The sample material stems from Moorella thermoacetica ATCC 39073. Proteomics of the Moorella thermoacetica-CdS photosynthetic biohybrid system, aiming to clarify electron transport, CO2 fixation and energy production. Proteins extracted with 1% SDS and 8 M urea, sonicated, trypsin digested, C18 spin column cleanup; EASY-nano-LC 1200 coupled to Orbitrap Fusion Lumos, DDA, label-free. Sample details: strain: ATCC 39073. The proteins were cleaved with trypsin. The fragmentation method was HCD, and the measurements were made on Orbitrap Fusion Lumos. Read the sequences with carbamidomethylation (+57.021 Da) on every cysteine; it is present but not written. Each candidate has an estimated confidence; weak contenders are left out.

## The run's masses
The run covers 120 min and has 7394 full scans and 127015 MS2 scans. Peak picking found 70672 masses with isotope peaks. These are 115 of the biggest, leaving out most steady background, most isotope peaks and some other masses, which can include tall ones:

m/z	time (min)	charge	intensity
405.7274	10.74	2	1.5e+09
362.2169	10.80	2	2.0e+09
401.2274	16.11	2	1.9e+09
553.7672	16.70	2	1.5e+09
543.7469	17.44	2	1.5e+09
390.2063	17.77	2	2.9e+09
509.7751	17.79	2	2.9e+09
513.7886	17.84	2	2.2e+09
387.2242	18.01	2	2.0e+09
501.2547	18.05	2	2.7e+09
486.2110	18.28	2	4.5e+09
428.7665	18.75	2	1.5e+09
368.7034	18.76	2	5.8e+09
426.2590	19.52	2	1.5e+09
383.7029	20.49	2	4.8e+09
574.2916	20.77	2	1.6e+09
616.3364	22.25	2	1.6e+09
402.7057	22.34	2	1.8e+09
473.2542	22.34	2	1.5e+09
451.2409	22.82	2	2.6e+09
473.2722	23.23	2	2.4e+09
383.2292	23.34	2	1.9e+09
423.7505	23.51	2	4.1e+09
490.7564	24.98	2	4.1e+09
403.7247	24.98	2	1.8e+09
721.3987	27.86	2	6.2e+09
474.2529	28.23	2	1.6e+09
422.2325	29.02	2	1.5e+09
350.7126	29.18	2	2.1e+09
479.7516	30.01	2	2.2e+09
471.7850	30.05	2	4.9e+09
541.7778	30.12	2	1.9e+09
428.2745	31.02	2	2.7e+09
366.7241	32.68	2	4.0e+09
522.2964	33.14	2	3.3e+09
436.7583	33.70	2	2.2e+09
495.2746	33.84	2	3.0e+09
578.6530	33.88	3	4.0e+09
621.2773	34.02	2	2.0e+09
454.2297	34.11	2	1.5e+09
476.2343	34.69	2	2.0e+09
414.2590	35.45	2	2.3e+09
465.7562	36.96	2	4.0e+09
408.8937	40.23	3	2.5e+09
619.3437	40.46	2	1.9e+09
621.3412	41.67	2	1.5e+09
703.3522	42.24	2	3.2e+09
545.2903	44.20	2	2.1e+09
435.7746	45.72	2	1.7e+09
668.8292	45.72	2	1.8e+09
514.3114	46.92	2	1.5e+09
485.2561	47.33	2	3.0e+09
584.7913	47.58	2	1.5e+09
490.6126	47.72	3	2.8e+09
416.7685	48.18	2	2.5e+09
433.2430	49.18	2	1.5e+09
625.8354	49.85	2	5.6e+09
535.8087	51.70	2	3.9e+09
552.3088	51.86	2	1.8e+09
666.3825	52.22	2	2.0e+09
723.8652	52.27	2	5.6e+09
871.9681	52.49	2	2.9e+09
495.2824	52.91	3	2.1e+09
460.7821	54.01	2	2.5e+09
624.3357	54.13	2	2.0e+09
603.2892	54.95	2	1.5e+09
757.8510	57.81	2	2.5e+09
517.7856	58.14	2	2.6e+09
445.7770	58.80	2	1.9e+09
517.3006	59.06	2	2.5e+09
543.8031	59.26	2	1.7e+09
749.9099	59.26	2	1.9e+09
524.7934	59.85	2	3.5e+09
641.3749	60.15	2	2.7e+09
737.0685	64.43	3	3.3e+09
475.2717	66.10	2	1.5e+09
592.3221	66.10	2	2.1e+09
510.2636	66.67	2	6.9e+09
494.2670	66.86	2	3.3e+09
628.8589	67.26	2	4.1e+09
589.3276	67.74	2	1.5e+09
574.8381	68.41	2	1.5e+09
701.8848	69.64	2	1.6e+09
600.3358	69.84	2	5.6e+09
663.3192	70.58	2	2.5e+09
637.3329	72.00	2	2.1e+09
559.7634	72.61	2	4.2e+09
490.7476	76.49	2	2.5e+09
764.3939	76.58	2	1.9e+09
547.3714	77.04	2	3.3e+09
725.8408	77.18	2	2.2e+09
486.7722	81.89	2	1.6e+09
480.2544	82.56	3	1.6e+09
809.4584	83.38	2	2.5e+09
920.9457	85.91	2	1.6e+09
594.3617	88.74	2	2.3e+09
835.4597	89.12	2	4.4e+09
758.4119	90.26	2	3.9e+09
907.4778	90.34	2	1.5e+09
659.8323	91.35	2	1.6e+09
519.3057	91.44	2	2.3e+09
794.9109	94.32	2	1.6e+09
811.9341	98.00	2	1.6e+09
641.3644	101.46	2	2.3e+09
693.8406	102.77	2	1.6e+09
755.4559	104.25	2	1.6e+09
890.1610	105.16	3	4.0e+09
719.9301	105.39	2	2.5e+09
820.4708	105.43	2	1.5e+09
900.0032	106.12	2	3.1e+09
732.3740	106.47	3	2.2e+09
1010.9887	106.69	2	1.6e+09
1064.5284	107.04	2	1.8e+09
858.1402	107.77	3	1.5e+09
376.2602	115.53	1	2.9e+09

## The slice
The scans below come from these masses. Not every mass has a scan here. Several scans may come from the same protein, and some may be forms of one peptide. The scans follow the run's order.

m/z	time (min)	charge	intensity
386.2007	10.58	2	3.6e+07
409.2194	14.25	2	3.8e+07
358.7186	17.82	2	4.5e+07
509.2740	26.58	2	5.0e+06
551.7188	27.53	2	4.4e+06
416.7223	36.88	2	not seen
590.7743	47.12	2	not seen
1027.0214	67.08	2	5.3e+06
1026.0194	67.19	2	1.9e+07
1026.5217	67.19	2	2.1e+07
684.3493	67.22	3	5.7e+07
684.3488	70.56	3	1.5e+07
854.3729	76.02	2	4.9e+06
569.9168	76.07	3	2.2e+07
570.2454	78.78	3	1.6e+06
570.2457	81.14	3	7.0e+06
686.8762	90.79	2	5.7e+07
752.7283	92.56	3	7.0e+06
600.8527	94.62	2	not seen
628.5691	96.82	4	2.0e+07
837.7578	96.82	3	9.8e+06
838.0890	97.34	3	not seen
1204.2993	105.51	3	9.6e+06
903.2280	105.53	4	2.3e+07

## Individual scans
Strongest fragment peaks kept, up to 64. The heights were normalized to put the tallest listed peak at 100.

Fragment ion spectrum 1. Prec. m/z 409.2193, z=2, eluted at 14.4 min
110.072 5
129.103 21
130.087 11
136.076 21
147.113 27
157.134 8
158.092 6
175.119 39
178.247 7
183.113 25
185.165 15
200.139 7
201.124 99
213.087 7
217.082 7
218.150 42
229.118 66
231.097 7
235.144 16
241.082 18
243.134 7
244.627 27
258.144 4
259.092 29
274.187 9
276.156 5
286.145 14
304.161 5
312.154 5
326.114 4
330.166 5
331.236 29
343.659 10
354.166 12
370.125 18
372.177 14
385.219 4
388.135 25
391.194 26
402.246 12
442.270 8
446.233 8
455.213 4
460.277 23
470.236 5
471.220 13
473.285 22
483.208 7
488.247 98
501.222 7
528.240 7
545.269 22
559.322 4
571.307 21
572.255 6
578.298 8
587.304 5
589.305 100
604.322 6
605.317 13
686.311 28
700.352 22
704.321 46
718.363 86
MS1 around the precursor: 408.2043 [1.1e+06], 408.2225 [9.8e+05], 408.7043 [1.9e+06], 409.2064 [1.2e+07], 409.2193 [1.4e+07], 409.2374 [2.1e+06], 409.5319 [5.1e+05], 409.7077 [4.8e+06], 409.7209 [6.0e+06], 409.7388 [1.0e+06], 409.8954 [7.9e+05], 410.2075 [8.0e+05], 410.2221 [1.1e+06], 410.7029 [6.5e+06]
Annotation:
ion	m/z
y1 +K	147.113
y2 +A	218.150
y3 +L	331.236
y4 +E	460.277
y6 +EE	718.363
b2 +VE	229.118
y1-18	129.103
y1-17	130.087
y2-18	200.139
y4-18	442.270
y5-18	571.307
y6-18	700.352
a2	201.124
a3	330.166
int EEL-18	354.166
int EEE-18	370.125
int EEL	372.177
int EEE	388.135
int EEEL	501.222
Rank 1: VEEELAK (99%)
Source protein: Valine--tRNA ligase (valS, Q2RL27)

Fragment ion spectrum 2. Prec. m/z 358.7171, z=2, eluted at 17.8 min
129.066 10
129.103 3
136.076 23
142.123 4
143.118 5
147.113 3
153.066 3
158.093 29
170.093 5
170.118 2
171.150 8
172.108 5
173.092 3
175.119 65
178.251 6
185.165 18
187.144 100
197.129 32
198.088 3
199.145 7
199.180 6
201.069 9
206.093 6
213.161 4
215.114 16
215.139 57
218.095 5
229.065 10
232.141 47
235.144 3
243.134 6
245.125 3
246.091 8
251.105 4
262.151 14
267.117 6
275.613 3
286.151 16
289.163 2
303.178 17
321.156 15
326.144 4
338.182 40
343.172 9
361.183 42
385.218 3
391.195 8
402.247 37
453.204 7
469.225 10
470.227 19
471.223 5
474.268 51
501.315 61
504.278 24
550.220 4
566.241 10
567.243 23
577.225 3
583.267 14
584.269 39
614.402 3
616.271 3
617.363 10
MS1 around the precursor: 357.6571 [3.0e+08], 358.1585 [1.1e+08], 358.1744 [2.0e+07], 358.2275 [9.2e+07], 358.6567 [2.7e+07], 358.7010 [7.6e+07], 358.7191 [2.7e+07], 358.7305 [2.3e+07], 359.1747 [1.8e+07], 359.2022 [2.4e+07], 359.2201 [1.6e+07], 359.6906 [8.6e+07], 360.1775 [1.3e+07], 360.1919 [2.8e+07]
Annotation: no ion series assigned
Rank 1: not identified

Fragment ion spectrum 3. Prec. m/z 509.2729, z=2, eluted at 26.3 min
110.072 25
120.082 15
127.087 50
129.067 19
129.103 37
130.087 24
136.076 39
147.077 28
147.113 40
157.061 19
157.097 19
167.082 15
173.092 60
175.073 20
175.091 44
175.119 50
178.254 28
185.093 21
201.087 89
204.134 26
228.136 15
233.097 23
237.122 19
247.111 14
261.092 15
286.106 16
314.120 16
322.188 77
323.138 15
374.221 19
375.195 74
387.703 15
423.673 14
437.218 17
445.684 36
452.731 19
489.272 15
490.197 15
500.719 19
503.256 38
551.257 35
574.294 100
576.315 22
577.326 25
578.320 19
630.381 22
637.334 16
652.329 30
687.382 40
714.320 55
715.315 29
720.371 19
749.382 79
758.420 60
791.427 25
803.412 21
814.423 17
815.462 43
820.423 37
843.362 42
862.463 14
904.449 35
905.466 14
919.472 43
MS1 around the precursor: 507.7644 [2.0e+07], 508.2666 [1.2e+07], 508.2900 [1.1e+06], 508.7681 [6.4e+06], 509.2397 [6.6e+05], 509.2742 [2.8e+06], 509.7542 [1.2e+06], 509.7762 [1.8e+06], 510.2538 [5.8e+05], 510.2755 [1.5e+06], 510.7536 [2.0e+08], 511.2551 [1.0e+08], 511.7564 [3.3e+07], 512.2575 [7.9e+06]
Annotation:
ion	m/z
y1 +K	147.113
y6	630.381
y8 +NA	815.462
y1-18	129.103
y1-17	130.087
a2	175.091
Rank 1: AMNAGVEVVK (90%)
Source protein: 5-methyltetrahydrofolate--homocysteine S-methyltransferase (Moth_1208, Q2RJ67)
Likely also present: SSEYNDFR [z=2] - b2 175.073, y1 175.119, y2 322.188, y3 437.218, y4 551.257, y5 714.320, y6 843.362

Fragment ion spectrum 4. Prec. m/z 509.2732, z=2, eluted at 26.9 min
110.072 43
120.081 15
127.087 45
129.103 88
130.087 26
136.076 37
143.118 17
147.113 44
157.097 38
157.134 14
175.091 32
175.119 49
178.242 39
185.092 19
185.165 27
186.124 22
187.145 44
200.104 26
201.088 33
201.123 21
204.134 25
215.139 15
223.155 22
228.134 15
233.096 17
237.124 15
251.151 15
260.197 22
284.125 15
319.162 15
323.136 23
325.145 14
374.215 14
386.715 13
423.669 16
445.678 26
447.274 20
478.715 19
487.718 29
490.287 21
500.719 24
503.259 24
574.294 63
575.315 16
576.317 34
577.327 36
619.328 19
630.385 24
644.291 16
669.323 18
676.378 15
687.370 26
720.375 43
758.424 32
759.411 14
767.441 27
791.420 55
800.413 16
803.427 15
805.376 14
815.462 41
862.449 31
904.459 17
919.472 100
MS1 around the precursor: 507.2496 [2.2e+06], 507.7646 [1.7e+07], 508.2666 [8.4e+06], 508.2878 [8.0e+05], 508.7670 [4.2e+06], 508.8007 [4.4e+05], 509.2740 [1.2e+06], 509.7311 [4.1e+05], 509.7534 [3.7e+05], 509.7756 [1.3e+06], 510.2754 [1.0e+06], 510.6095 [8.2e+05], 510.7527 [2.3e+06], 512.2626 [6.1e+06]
Same precursor as scan 3. The peaks in common include that scan's y1, y6 and y8.
Annotation:
ion	m/z
y1 +K	147.113
y6	630.385
y8 +NA	815.462
y1-18	129.103
y1-17	130.087
a2	175.091
Rank 1: AMNAGVEVVK (90%)
Source protein: 5-methyltetrahydrofolate--homocysteine S-methyltransferase (Moth_1208, Q2RJ67)

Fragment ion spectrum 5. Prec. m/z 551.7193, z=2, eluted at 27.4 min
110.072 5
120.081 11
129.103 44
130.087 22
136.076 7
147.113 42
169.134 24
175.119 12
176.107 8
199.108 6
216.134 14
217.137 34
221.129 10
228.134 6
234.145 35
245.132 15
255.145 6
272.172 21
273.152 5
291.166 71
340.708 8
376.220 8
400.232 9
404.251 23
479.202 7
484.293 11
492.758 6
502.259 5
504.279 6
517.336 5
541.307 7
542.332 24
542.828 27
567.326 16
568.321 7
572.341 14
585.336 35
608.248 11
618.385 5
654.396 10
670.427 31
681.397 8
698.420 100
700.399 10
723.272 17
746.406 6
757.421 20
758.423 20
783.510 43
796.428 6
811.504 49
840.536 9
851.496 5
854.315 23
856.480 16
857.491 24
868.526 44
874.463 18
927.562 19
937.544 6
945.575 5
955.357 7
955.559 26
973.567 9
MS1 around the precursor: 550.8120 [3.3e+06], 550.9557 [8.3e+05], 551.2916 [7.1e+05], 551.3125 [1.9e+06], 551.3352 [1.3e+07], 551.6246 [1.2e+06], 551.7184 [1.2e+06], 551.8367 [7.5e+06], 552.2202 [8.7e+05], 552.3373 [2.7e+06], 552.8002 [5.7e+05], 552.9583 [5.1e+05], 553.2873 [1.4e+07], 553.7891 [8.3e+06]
Annotation:
ion	m/z
y1 +R	175.119
y4 +GCS	479.202
y5 +E	608.248
y6 +D	723.272
y7 +M	854.315
y8 +T	955.357
a2	221.129
imm(F)	120.081
Rank 1: FTMDEGCSR (90%)
Source protein: Valine--tRNA ligase (valS, Q2RL27)
Likely also present: REVVTLIGSK [z=2] - y1 147.113, y2 234.145, y3 291.166, y4 404.251, y5 517.336, b5 585.336, y6 618.385, b6 698.420, b7 811.504, b8 868.526, b9 955.559

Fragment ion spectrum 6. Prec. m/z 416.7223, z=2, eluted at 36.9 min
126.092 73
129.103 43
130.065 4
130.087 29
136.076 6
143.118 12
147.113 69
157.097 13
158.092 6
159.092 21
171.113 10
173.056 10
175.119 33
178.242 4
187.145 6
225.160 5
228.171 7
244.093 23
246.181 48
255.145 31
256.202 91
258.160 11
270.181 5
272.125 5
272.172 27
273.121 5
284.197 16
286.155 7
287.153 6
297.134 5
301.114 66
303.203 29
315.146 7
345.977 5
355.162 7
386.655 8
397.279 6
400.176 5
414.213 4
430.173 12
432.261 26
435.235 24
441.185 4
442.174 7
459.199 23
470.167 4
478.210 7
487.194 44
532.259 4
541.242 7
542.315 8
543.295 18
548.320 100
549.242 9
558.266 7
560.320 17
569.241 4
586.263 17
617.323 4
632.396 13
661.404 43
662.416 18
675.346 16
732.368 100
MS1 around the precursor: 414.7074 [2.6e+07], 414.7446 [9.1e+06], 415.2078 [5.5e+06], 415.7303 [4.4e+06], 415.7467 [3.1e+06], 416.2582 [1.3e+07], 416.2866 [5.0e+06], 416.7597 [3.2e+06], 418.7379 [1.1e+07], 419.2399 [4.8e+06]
Annotation:
ion	m/z
y1 +R	175.119
y4 +GMD	478.210
y5 +A	549.242
b2 +GL	171.113
b3 +I	284.197
b6 +AGM	543.295
y1-17	158.092
y2-17	273.121
a2	143.118
a3	256.202
Rank 1: GLIAGMDR (75%); alternatively none of these (25%)
Source protein: 5-methyltetrahydrofolate--homocysteine S-methyltransferase (Moth_1208, Q2RJ67), if the peptide is right

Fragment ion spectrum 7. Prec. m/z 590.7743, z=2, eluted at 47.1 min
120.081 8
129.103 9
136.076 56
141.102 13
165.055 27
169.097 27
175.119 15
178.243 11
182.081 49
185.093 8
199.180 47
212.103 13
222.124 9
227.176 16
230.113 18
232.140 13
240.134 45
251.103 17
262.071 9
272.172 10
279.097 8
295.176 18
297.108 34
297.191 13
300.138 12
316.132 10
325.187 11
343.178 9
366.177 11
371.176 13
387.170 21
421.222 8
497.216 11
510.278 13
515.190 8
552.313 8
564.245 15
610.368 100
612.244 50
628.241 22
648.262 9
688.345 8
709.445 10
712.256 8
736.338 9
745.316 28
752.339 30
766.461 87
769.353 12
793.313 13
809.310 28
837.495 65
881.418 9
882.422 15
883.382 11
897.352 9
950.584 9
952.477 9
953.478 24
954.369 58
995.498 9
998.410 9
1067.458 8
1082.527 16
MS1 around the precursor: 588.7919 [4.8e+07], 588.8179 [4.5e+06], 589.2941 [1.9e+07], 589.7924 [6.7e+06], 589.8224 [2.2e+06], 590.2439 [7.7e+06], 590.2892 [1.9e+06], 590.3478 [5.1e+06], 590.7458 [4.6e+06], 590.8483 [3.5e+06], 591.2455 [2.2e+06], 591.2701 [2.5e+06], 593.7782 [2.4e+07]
Annotation:
ion	m/z
y1 +R	175.119
y7	897.352
y8 +G	954.369
y9 +L	1067.458
b2 +LL	227.176
a2	199.180
Rank 1: LLGSSCDWSR (90%)
Source protein: Valine--tRNA ligase (valS, Q2RL27)
Likely also present: APAMPPGGGM(+15.99)DY [z=2] - b2 169.097, y1 182.081, b3 240.134, y2 297.108, b4 371.176, y7 712.256, y8 809.310, b10 883.382, b11 998.410

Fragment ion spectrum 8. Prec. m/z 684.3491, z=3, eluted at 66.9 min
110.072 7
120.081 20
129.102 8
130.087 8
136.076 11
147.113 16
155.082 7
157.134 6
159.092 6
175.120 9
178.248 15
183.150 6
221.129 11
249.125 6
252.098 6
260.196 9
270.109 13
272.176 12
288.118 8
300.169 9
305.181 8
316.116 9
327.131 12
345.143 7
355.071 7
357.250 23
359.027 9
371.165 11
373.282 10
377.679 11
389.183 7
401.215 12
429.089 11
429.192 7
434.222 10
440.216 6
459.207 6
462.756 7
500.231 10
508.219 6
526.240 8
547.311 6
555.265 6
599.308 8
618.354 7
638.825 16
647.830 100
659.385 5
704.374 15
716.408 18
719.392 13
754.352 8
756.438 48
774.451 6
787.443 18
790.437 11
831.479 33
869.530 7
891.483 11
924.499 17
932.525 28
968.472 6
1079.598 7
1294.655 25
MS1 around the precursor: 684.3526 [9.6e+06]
Annotation:
ion	m/z
y1 +R	175.120
y6	659.385
y7 +G	716.408
y8 +A	787.443
y9 +H	924.499
y9^2	462.756
y12^2 +GTD	599.308
y13 +P	1294.655
y13^2	647.830
y14^2 +I	704.374
b4	345.143
y13-18^2	638.825
b4-18	327.131
b5-18	440.216
int PGTDH	508.219
imm(H)	110.072
imm(W)	159.092
Rank 1: GDATLWIPGTDHAGIATQAR (90%)
Source protein: Valine--tRNA ligase (valS, Q2RL27)
Likely also present: EGTFTGGNMVLIK [z=2] - y1 147.113, y2 260.196, b3 288.118, y3 373.282, y8 831.479, y9 932.525, y10 1079.598

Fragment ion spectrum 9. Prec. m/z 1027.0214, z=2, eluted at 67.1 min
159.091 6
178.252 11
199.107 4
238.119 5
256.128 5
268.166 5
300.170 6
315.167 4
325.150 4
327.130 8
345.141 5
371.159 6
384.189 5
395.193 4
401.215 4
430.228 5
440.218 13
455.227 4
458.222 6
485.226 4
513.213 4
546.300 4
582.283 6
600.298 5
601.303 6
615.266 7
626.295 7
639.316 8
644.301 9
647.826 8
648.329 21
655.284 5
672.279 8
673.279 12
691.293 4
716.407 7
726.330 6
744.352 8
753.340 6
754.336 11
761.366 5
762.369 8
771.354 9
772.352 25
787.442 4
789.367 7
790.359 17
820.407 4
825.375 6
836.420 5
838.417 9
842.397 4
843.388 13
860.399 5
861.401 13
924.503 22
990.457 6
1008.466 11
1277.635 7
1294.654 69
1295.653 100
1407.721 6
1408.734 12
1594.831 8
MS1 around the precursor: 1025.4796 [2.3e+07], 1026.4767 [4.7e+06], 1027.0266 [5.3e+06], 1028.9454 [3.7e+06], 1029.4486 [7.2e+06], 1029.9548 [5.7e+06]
Annotation:
ion	m/z
y5	546.300
y7 +GI	716.407
y8 +A	787.442
y9 +H	924.503
y13	1294.654
y13^2	647.826
y14 +I	1407.721
b4	345.141
b5 +L	458.222
b6 +W	644.301
y13-17	1277.635
y13-17^2	639.316
b4-18	327.130
b5-18	440.218
b6-18	626.295
b8-18	836.420
a5	430.228
int PGT-18	238.119
int PGT	256.128
int IPG	268.166
int PGTD	371.159
int TLW	401.215
imm(W)	159.091
y13^2 iso1	648.329
y13 iso1	1295.653
y14 iso1	1408.734
Rank 1: GDATLWIPGTDHAGIATQAR via the M+2 peak (90%)
Source protein: Valine--tRNA ligase (valS, Q2RL27)

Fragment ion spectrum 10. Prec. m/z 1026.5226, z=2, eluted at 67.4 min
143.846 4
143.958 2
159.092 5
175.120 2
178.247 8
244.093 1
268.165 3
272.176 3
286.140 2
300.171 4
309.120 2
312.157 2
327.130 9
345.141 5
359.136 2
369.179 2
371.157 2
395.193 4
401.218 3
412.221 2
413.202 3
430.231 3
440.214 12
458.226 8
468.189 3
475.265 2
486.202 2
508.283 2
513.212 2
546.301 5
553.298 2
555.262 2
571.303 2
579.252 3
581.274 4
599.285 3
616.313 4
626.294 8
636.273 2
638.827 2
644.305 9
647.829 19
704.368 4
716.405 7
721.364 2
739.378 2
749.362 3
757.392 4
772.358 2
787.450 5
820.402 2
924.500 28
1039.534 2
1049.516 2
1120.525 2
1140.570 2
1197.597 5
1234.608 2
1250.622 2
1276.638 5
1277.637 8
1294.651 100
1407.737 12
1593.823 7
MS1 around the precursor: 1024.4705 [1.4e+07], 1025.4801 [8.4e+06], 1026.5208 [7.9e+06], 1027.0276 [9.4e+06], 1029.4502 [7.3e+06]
Annotation:
ion	m/z
y1 +R	175.120
y4 +TQA	475.265
y5 +A	546.301
y7 +GI	716.405
y8 +A	787.450
y9 +H	924.500
y10 +D	1039.534
y11 +T	1140.570
y12 +G	1197.597
y13 +P	1294.651
y13^2	647.829
y14 +I	1407.737
y14^2	704.368
y15 +W	1593.823
b3 +GDA	244.093
b4 +T	345.141
b5 +L	458.226
b6 +W	644.305
b7 +I	757.392
y13-18	1276.638
y13-17	1277.637
y13-18^2	638.827
b4-18	327.130
b5-18	440.214
b6-18	626.294
b7-18	739.378
a5	430.231
a6	616.313
int IPG	268.165
int LW-28	272.176
int LW	300.171
int PGTD	371.157
int TLW	401.218
int PGTDHA	579.252
imm(W)	159.092
Rank 1: GDATLWIPGTDHAGIATQAR via the M+1 peak (99%)
Source protein: Valine--tRNA ligase (valS, Q2RL27)

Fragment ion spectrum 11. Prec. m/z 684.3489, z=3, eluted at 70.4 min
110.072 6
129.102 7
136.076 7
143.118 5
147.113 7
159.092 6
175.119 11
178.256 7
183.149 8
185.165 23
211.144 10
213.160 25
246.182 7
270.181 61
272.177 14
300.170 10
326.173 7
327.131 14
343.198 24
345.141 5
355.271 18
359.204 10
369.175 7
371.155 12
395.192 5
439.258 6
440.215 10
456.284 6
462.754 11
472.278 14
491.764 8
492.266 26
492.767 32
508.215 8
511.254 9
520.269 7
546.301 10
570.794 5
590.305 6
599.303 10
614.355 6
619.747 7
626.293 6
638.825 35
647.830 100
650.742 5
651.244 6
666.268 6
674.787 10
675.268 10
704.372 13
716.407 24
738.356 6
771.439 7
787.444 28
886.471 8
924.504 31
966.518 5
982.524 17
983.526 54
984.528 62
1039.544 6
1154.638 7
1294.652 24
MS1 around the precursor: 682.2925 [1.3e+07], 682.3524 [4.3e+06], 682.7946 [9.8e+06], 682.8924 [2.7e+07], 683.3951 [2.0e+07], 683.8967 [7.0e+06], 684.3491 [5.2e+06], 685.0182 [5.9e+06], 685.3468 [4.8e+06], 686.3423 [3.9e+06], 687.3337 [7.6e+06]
The same precursor as scan 8, but 3 min later. Shared peaks include that scan's y7, y8, y9, y9^2, y12^2, y13, y13^2 and y14^2.
Annotation:
ion	m/z
y1 +R	175.119
y5	546.301
y7 +GI	716.407
y8 +A	787.444
y9 +H	924.504
y9^2	462.754
y10^2 +D	520.269
y11^2 +T	570.794
y12^2 +G	599.303
y13 +P	1294.652
y13^2	647.830
y14^2 +I	704.372
b4	345.141
y13-18^2	638.825
b4-18	327.131
b5-18	440.215
b6-18	626.293
int GIAT	343.198
int PGTD	371.155
int PGTDH	508.215
imm(H)	110.072
imm(W)	159.092
Rank 1: GDATLWIPGTDHAGIATQAR (99%)
Source protein: Valine--tRNA ligase (valS, Q2RL27)
Likely also present: VLGLPDGVAAPEVK [z=2] - y1 147.113, b2 213.160, y2 246.182, b3 270.181, y4 472.278, y6 614.355, y10 982.524

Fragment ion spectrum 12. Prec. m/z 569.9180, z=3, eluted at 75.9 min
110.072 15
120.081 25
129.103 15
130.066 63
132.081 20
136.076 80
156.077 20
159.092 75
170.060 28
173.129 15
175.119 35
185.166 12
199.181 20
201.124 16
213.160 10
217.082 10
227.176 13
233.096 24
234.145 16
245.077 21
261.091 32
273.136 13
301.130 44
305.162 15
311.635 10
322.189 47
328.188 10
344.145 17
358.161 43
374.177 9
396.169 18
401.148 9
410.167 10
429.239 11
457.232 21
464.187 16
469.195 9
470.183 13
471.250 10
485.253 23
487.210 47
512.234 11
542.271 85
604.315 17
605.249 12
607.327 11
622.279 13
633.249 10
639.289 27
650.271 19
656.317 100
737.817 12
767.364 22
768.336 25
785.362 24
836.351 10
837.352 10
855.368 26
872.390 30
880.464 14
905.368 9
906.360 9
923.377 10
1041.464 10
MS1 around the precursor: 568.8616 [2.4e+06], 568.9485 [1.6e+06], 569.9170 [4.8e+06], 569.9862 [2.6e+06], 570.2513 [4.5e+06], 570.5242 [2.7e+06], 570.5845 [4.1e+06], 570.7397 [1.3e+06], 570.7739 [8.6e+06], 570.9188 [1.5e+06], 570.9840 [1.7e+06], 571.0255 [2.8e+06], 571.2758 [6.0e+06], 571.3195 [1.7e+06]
Annotation:
ion	m/z
y1 +R	175.119
y2 +F	322.189
y3 +Y	485.253
y4 +G	542.271
y5 +N	656.317
y6 +E	785.362
y7 +S	872.390
b3 +WYH	487.210
b4 +Y	650.271
b5 +W	836.351
b6 +S	923.377
y2-17	305.162
y5-17	639.289
y6-17	768.336
y7-17	855.368
b3-18	469.195
b6-18	905.368
a4	622.279
int SE	217.082
int YH-28	273.136
int YH	301.130
imm(H)	110.072
imm(F)	120.081
imm(Y)	136.076
imm(W)	159.092
b5 iso1	837.352
Rank 1: WYHYWSENGYFR (99%)
Source protein: Valine--tRNA ligase (valS, Q2RL27)

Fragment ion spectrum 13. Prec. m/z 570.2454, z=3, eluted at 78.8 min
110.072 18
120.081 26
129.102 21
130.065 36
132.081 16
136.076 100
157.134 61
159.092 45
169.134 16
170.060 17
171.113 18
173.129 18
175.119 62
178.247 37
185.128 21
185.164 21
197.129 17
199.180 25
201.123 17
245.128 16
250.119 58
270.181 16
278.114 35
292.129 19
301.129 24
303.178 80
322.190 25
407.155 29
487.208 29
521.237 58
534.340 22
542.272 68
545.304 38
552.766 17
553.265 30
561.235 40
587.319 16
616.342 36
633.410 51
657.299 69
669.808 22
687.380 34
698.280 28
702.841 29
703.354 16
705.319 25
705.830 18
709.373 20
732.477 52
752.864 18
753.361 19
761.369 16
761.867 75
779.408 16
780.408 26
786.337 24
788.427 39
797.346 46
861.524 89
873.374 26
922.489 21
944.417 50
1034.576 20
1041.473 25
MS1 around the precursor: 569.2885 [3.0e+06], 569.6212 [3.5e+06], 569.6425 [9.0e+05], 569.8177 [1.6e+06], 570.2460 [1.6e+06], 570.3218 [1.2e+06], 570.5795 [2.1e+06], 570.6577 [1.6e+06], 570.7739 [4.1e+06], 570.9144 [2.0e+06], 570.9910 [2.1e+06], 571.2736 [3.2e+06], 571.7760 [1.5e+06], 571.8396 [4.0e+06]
Compared with scan 12, the neutral mass is about 0.98 Da heavier. Recurring here: that scan's b3, y1, y2 and y4. Moved by the same mass: that scan's y5 to 657.299, y6 to 786.337, y7 to 873.374.
Annotation:
ion	m/z
y1 +R	175.119
y2 +F	322.190
y4 +GY	542.272
y5 +N(+0.98)	657.299
y6 +E	786.337
y7 +S	873.374
b3 +WYH	487.208
imm(H)	110.072
imm(F)	120.081
imm(Y)	136.076
imm(W)	159.092
Rank 1: WYHYWSEN(+0.98)GYFR (99%)
Source protein: Valine--tRNA ligase (valS, Q2RL27)

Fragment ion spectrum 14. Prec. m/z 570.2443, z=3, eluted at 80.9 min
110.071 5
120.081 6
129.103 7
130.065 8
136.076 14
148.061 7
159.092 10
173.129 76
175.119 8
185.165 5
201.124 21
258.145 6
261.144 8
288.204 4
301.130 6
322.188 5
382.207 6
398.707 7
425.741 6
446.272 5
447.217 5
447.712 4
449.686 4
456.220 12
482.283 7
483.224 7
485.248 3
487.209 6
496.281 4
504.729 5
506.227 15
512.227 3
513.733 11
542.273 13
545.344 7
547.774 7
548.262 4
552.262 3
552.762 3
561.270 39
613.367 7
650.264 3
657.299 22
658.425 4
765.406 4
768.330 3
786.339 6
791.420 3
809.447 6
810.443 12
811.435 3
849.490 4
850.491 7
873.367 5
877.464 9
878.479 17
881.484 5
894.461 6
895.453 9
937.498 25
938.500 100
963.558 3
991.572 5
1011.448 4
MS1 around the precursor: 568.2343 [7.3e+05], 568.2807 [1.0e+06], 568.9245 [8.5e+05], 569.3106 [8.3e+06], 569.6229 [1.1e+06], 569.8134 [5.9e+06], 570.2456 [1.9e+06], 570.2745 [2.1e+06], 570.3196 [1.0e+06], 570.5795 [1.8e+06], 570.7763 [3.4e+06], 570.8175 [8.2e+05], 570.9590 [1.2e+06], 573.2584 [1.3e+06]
The same precursor as scan 13, but 2 min later. Shared peaks include that scan's b3, y1, y2, y4, y5, y6 and y7.
Annotation:
ion	m/z
y1 +R	175.119
y2 +F	322.188
y3 +Y	485.248
y4 +G	542.273
y5 +N(+0.98)	657.299
y6 +E	786.339
y7 +S	873.367
b3 +WYH	487.209
b4 +Y	650.264
y6-18	768.330
imm(H)	110.071
imm(F)	120.081
imm(Y)	136.076
imm(W)	159.092
Rank 1: WYHYWSEN(+0.98)GYFR (99%)
Source protein: Valine--tRNA ligase (valS, Q2RL27)

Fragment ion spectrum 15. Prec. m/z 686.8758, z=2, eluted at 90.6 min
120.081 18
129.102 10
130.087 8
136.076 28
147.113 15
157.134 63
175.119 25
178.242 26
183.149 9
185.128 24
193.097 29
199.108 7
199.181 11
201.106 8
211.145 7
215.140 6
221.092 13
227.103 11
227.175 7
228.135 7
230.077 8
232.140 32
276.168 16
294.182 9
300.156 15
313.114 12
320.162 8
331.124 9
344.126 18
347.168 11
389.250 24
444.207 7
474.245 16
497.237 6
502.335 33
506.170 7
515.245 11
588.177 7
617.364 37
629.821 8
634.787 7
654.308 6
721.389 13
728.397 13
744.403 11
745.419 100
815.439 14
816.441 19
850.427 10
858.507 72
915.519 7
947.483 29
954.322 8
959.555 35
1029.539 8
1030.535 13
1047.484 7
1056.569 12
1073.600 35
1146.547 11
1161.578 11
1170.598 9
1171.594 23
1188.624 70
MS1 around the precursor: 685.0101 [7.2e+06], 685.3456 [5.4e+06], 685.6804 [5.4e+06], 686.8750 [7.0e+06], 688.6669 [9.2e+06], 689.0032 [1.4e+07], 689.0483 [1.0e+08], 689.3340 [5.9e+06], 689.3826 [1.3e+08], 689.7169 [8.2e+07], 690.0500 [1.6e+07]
Annotation:
ion	m/z
y1 +R	175.119
y2 +T	276.168
y3 +L	389.250
y4 +I	502.335
y5 +D	617.364
y6 +Q	745.419
y7 +L	858.507
y8 +T	959.555
y9 +N	1073.600
y10 +D	1188.624
b2 +AL	185.128
b3 +D	300.156
b5 +NT	515.245
y6-17	728.397
y9-17	1056.569
y10-17	1171.594
b5-18	497.237
a2	157.134
int IL-28	199.181
int TL	215.140
int IL	227.175
int DN	230.077
int DNT-18	313.114
int DNT	331.124
int LDNT	444.207
Rank 1: ALDNTLQDILTR (99%)
Source protein: Valine--tRNA ligase (valS, Q2RL27)

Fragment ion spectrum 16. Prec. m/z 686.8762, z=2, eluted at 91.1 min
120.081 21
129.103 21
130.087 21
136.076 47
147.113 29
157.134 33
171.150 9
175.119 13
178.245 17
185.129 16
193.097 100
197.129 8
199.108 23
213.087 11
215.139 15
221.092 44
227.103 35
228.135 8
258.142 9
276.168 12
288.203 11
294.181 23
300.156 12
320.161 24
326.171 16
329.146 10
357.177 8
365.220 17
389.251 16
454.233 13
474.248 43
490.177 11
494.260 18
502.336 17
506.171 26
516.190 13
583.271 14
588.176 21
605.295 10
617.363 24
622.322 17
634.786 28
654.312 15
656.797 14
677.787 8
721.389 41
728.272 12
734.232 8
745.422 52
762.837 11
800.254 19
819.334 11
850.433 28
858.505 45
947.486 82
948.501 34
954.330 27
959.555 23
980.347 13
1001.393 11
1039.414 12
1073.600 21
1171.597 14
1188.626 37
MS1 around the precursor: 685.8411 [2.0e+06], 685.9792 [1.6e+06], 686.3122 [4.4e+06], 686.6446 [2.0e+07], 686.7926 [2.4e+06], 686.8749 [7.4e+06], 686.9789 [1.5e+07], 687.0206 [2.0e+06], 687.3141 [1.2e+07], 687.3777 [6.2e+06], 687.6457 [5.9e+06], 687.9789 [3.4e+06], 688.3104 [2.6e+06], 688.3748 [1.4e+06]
The same precursor as scan 15. The peaks in common include that scan's y3, y4, y5, y6, y7, y8, y9 and y10.
Annotation:
ion	m/z
y1 +R	175.119
y2 +T	276.168
y3 +L	389.251
y4 +I	502.336
y5 +D	617.363
y6 +Q	745.422
y7 +L	858.505
y8 +T	959.555
y9 +N	1073.600
y10 +D	1188.626
b2 +AL	185.129
b3 +D	300.156
y10-17	1171.597
a2	157.134
int LQD	357.177
Rank 1: ALDNTLQDILTR (99%)
Source protein: Valine--tRNA ligase (valS, Q2RL27)

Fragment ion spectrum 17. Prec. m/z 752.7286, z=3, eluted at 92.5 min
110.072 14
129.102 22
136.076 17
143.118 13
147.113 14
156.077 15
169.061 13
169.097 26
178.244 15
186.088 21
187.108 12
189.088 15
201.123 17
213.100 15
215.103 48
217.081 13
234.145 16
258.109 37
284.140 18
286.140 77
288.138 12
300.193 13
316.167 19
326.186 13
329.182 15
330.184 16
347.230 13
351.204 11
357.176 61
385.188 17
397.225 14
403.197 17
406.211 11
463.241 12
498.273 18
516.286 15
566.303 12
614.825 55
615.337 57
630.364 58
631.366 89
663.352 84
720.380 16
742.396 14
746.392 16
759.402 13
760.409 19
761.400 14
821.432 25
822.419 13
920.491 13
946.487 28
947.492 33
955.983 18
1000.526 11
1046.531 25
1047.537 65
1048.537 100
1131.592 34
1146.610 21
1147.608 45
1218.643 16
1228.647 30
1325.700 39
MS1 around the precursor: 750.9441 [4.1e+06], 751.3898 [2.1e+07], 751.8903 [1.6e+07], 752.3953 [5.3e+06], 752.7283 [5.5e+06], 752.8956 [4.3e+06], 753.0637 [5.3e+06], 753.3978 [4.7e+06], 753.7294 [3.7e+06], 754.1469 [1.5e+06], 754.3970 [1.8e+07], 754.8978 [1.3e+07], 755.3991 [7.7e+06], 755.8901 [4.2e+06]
Annotation:
ion	m/z
y1 +H	156.077
y2 +G	213.100
y3 +L	326.186
y4 +H	463.241
y6 +SL	663.352
y7 +G	720.380
y8 +T	821.432
y9 +V	920.491
y11 +PN	1131.592
y11^2	566.303
y12 +P	1228.647
y12^2	614.825
y13 +P	1325.700
b2 +GQ	186.088
b2-17	169.061
int SIV	300.193
int PAF	316.167
int PAFS	403.197
int PPPN	406.211
int PAFSI	516.286
imm(H)	110.072
Rank 1: GQPAFSIVMPPPNVTGSLHLGH (99%)
Source protein: Valine--tRNA ligase (valS, Q2RL27)

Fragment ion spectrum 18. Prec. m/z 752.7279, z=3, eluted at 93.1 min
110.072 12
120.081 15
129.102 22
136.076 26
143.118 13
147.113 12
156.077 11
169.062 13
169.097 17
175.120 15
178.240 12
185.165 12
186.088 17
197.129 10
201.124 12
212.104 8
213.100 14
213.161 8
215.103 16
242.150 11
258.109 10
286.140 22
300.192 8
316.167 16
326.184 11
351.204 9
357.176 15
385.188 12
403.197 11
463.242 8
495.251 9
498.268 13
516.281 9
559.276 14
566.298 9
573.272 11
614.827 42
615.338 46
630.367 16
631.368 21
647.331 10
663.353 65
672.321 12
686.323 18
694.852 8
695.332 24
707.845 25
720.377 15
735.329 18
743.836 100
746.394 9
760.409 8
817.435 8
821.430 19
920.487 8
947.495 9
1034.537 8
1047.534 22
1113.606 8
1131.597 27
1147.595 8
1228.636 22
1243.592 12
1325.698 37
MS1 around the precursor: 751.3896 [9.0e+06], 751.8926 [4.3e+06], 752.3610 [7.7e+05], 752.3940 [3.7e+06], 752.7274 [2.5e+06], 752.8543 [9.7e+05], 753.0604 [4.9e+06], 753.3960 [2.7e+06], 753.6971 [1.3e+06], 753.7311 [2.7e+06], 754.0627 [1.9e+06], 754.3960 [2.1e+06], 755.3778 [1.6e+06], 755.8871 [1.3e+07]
The same precursor as scan 17. The peaks in common include that scan's y7, y8, y9, y11, y11^2, y12, y12^2 and y13.
Annotation:
ion	m/z
y1 +H	156.077
y2 +G	213.100
y3 +L	326.184
y4 +H	463.242
y6 +SL	663.353
y7 +G	720.377
y8 +T	821.430
y9 +V	920.487
y10 +N	1034.537
y11 +P	1131.597
y11^2	566.298
y12 +P	1228.636
y12^2	614.827
y13 +P	1325.698
b2 +GQ	186.088
b2-17	169.062
int SIV	300.192
int PAF	316.167
int PAFS	403.197
int PAFSI	516.281
imm(H)	110.072
imm(F)	120.081
Rank 1: GQPAFSIVMPPPNVTGSLHLGH (99%)
Source protein: Valine--tRNA ligase (valS, Q2RL27)

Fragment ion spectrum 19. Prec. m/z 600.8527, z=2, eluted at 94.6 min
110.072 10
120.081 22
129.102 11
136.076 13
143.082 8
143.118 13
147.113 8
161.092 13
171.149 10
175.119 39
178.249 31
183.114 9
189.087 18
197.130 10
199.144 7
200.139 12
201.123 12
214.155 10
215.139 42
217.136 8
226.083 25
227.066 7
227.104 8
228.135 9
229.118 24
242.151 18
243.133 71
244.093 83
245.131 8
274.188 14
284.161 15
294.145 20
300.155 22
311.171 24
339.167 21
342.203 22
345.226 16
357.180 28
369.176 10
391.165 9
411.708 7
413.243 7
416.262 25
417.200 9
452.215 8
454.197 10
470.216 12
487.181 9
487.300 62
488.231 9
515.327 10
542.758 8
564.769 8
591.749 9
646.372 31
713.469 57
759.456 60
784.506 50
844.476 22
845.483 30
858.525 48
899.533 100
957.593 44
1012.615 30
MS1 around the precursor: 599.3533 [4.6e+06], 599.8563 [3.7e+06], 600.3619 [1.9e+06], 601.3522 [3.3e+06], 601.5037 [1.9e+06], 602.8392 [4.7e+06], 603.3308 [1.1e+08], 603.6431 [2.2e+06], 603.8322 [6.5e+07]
Annotation:
ion	m/z
y1 +R	175.119
y3 +GL	345.226
y4 +A	416.262
y5 +A	487.300
y7 +LI	713.469
y8 +A	784.506
y9 +D	899.533
y10 +I	1012.615
b2 +ST	189.087
b4 +ID	417.200
b5 +A	488.231
b3-18	284.161
a2	161.092
int AGL	242.151
int IDA	300.155
int IDAL	413.243
Rank 1: STIDALIAAGLR (99%)
Source protein: 5-methyltetrahydrofolate--homocysteine S-methyltransferase (Moth_1208, Q2RJ67)
Likely also present: LEVVLMQLVR [z=2] - b2 243.133, y2 274.188, b3 342.203, y4 515.327, y5 646.372, y6 759.456, y7 858.525, y8 957.593

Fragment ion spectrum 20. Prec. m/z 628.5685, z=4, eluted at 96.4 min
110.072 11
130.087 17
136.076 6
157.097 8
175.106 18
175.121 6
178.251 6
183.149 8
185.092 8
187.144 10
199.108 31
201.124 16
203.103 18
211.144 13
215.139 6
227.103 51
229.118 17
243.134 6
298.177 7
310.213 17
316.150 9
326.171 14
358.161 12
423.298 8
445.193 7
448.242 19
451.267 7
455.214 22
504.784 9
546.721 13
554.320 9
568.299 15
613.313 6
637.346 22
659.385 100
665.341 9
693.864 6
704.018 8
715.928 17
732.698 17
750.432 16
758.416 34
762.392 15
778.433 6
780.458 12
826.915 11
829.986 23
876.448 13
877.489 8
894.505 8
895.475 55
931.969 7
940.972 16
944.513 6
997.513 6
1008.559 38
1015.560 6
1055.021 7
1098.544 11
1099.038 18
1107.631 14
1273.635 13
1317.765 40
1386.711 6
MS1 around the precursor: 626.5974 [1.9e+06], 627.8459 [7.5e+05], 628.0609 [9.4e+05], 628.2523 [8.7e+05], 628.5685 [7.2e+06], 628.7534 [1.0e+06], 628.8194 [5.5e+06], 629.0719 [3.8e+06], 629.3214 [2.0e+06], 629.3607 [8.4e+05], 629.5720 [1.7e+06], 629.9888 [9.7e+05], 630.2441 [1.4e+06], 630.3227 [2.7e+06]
Annotation:
ion	m/z
y1 +R	175.121
y3 +YI	451.267
y4 +W	637.346
y5 +L	750.432
y7 +GH	944.513
y10 +EEA	1273.635
y11 +I	1386.711
y11^2	693.864
y12^2 +H	762.392
y13^2 +E	826.915
y14^2 +V	876.448
y15^2 +E	940.972
y16^2 +I	997.513
y16^3	665.341
y17^2 +D	1055.021
y18^2 +S	1098.544
y18^3	732.698
b2 +TT	203.103
y15-18^2	931.969
b2-18	185.092
b3-18	298.177
a2	175.106
int ISD	316.150
int DIE	358.161
int SDIE	445.193
imm(H)	110.072
imm(Y)	136.076
y18^2 iso1	1099.038
Rank 1: TTISDIEVEHIEEAGHLWYIR (99%)
Source protein: Valine--tRNA ligase (valS, Q2RL27)

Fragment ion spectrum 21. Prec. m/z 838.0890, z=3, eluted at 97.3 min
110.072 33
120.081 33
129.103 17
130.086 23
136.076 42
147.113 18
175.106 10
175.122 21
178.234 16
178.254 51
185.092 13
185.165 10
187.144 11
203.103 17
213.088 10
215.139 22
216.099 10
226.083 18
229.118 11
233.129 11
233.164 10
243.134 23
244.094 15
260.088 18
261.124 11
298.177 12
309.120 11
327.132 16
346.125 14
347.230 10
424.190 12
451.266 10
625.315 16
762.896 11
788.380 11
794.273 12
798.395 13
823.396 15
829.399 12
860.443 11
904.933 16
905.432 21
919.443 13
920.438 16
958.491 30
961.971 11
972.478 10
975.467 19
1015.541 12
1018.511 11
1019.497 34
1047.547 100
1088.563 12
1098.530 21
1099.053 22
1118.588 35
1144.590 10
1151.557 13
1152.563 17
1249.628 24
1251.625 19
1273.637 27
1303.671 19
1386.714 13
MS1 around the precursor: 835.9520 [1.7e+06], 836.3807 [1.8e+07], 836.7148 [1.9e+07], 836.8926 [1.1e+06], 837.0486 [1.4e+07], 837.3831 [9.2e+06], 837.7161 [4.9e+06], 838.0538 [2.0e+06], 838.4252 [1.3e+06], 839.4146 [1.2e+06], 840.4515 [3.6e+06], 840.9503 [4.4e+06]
Annotation:
ion	m/z
y1 +R	175.122
y3 +YI	451.266
y8	1015.541
y9 +E	1144.590
y10 +E	1273.637
y11 +I	1386.714
y18^2	1098.530
b2 +TT	203.103
b2-18	185.092
b3-18	298.177
a2	175.106
imm(H)	110.072
imm(Y)	136.076
Rank 1: TTISDIEVEHIEEAGHLWYIR via the M+1 peak (90%)
Source protein: Valine--tRNA ligase (valS, Q2RL27)

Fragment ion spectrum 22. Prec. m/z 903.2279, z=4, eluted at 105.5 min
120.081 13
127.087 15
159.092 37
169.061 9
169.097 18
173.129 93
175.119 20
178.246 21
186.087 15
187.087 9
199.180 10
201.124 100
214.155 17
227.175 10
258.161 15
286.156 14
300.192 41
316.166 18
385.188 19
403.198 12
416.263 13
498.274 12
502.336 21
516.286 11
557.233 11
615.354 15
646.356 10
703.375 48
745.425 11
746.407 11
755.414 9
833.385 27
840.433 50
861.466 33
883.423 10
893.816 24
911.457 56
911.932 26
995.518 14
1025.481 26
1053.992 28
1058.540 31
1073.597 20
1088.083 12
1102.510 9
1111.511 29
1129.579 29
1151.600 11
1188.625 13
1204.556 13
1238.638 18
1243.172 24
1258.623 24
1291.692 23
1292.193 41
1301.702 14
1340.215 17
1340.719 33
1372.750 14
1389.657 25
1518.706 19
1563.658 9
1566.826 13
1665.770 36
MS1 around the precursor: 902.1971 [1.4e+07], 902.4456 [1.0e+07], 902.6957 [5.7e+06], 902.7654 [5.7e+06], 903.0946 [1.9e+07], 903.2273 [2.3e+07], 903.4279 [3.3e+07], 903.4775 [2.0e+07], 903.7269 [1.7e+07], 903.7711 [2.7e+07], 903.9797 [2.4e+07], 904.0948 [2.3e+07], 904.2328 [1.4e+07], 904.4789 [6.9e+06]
Relative to scan 17, the neutral mass is about 1353.72 Da heavier. The peaks in common include scan 17's b2. Shifted by that mass, divided by the ion's charge: scan 17's y2 to 1566.826 (y14 here), y11^2 to 1243.172 (y23^2 here), y12^2 to 1291.692 (y24^2 here).
Annotation:
ion	m/z
y1 +R	175.119
y4 +ILT	502.336
y6 +QD	745.425
y9 +NTL	1073.597
y10 +D	1188.625
y11 +L	1301.702
y12 +A	1372.750
y13^2 +H	755.414
y14 +G	1566.826
y20^2	1088.083
y23^2 +PNV	1243.172
y24^2 +P	1291.692
y24^3	861.466
y25^2 +P	1340.215
y25^3	893.816
b2 +GQ	186.087
y2-18	258.161
y13-18^2	746.407
b2-17	169.061
int SIV	300.192
int PAF	316.166
int PAFS	403.198
int PAFSI	516.286
int PAFSIV	615.354
imm(F)	120.081
y24^2 iso1	1292.193
y25^2 iso1	1340.719
Rank 1: GQPAFSIVMPPPNVTGSLHLGHALDNTLQDILTR (90%)
Source protein: Valine--tRNA ligase (valS, Q2RL27)

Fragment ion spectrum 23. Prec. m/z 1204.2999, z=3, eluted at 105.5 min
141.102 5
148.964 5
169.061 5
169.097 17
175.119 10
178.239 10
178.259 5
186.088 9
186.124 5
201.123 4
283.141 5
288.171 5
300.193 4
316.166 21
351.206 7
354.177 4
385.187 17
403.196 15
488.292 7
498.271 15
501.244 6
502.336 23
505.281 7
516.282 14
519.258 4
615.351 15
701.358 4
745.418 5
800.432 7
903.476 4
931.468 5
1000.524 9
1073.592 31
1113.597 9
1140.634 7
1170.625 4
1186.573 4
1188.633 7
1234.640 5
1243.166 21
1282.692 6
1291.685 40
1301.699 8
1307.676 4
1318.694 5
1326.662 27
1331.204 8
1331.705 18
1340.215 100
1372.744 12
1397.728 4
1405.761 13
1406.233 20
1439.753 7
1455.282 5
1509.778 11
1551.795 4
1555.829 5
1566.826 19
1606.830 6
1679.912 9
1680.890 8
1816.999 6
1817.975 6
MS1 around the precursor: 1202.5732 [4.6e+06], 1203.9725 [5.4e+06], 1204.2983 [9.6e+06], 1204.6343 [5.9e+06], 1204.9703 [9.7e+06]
Annotation:
ion	m/z
y1 +R	175.119
y4 +ILT	502.336
y6 +QD	745.418
y9 +NTL	1073.592
y10 +D	1188.633
y11 +L	1301.699
y12 +A	1372.744
y13 +H	1509.778
y14 +G	1566.826
y15 +L	1679.912
y16 +H	1816.999
y23^2	1243.166
y24^2 +P	1291.685
y25^2 +P	1340.215
y26^2 +M	1405.761
y27^2 +V	1455.282
b2 +GQ	186.088
b3 +P	283.141
b4 +A	354.177
b5 +F	501.244
b7 +SI	701.358
b8 +V	800.432
b9 +M	931.468
y3-18^2	186.124
y10-18	1170.625
y18-17^2	1000.524
y23-17^2	1234.640
y24-18^2	1282.692
y25-18^2	1331.204
y25-17^2	1331.705
b2-17	169.061
a9	903.476
int PA-28	141.102
int PA	169.097
int SI	201.123
int SIV	300.193
int PAF	316.166
int PAFS	403.196
int PPPNV	505.281
int PAFSI	516.282
int PAFSIV	615.351
Rank 1: GQPAFSIVMPPPNVTGSLHLGHALDNTLQDILTR via the M+1 peak (99%)
Source protein: Valine--tRNA ligase (valS, Q2RL27)

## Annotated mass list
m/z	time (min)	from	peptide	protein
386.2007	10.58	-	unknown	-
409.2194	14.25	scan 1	VEEELAK	valS
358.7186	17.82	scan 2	unknown	-
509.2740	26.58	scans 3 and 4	AMNAGVEVVK	5-methyltetrahydrofolate--homocysteine S-methyltransferase (Q2RJ67)
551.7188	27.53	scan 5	FTMDEGCSR	valS
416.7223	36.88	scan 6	GLIAGMDR (uncertain)	5-methyltetrahydrofolate--homocysteine S-methyltransferase (Q2RJ67), if the peptide is right
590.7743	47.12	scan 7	LLGSSCDWSR	valS
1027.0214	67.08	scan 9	GDATLWIPGTDHAGIATQAR via the M+2 peak	valS
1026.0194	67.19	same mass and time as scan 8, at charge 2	GDATLWIPGTDHAGIATQAR	valS
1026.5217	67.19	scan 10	GDATLWIPGTDHAGIATQAR via the M+1 peak	valS
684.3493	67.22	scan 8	GDATLWIPGTDHAGIATQAR	valS
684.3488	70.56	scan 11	GDATLWIPGTDHAGIATQAR	valS
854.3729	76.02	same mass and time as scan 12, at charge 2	WYHYWSENGYFR	valS
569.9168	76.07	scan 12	WYHYWSENGYFR	valS
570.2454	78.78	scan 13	WYHYWSEN(+0.98)GYFR	valS
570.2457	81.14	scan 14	WYHYWSEN(+0.98)GYFR	valS
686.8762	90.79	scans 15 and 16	ALDNTLQDILTR	valS
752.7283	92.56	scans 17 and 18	GQPAFSIVMPPPNVTGSLHLGH	valS
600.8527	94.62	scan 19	STIDALIAAGLR	5-methyltetrahydrofolate--homocysteine S-methyltransferase (Q2RJ67)
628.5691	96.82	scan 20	TTISDIEVEHIEEAGHLWYIR	valS
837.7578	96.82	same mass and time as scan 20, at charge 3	TTISDIEVEHIEEAGHLWYIR	valS
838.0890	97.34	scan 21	TTISDIEVEHIEEAGHLWYIR via the M+1 peak	valS
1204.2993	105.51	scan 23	GQPAFSIVMPPPNVTGSLHLGHALDNTLQDILTR via the M+1 peak	valS
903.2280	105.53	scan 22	GQPAFSIVMPPPNVTGSLHLGHALDNTLQDILTR	valS

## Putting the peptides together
- Scans 1, 5, 7, 8, 9, 10, 11, 12, 13, 14, 15, 16, 17, 18, 20, 21, 22 and 23: 9 peptides of Valine--tRNA ligase (valS, Q2RL27). These scans cover residues 17-28, 35-68, 74-100, 134-143, 146-154 and 184-204 of its 880 residues.
- Scans 3, 4 and 19: 2 peptides of 5-methyltetrahydrofolate--homocysteine S-methyltransferase (Moth_1208, Q2RJ67). These scans cover residues 68-77 and 158-169 of its 210 residues. Scan 6 may belong here too.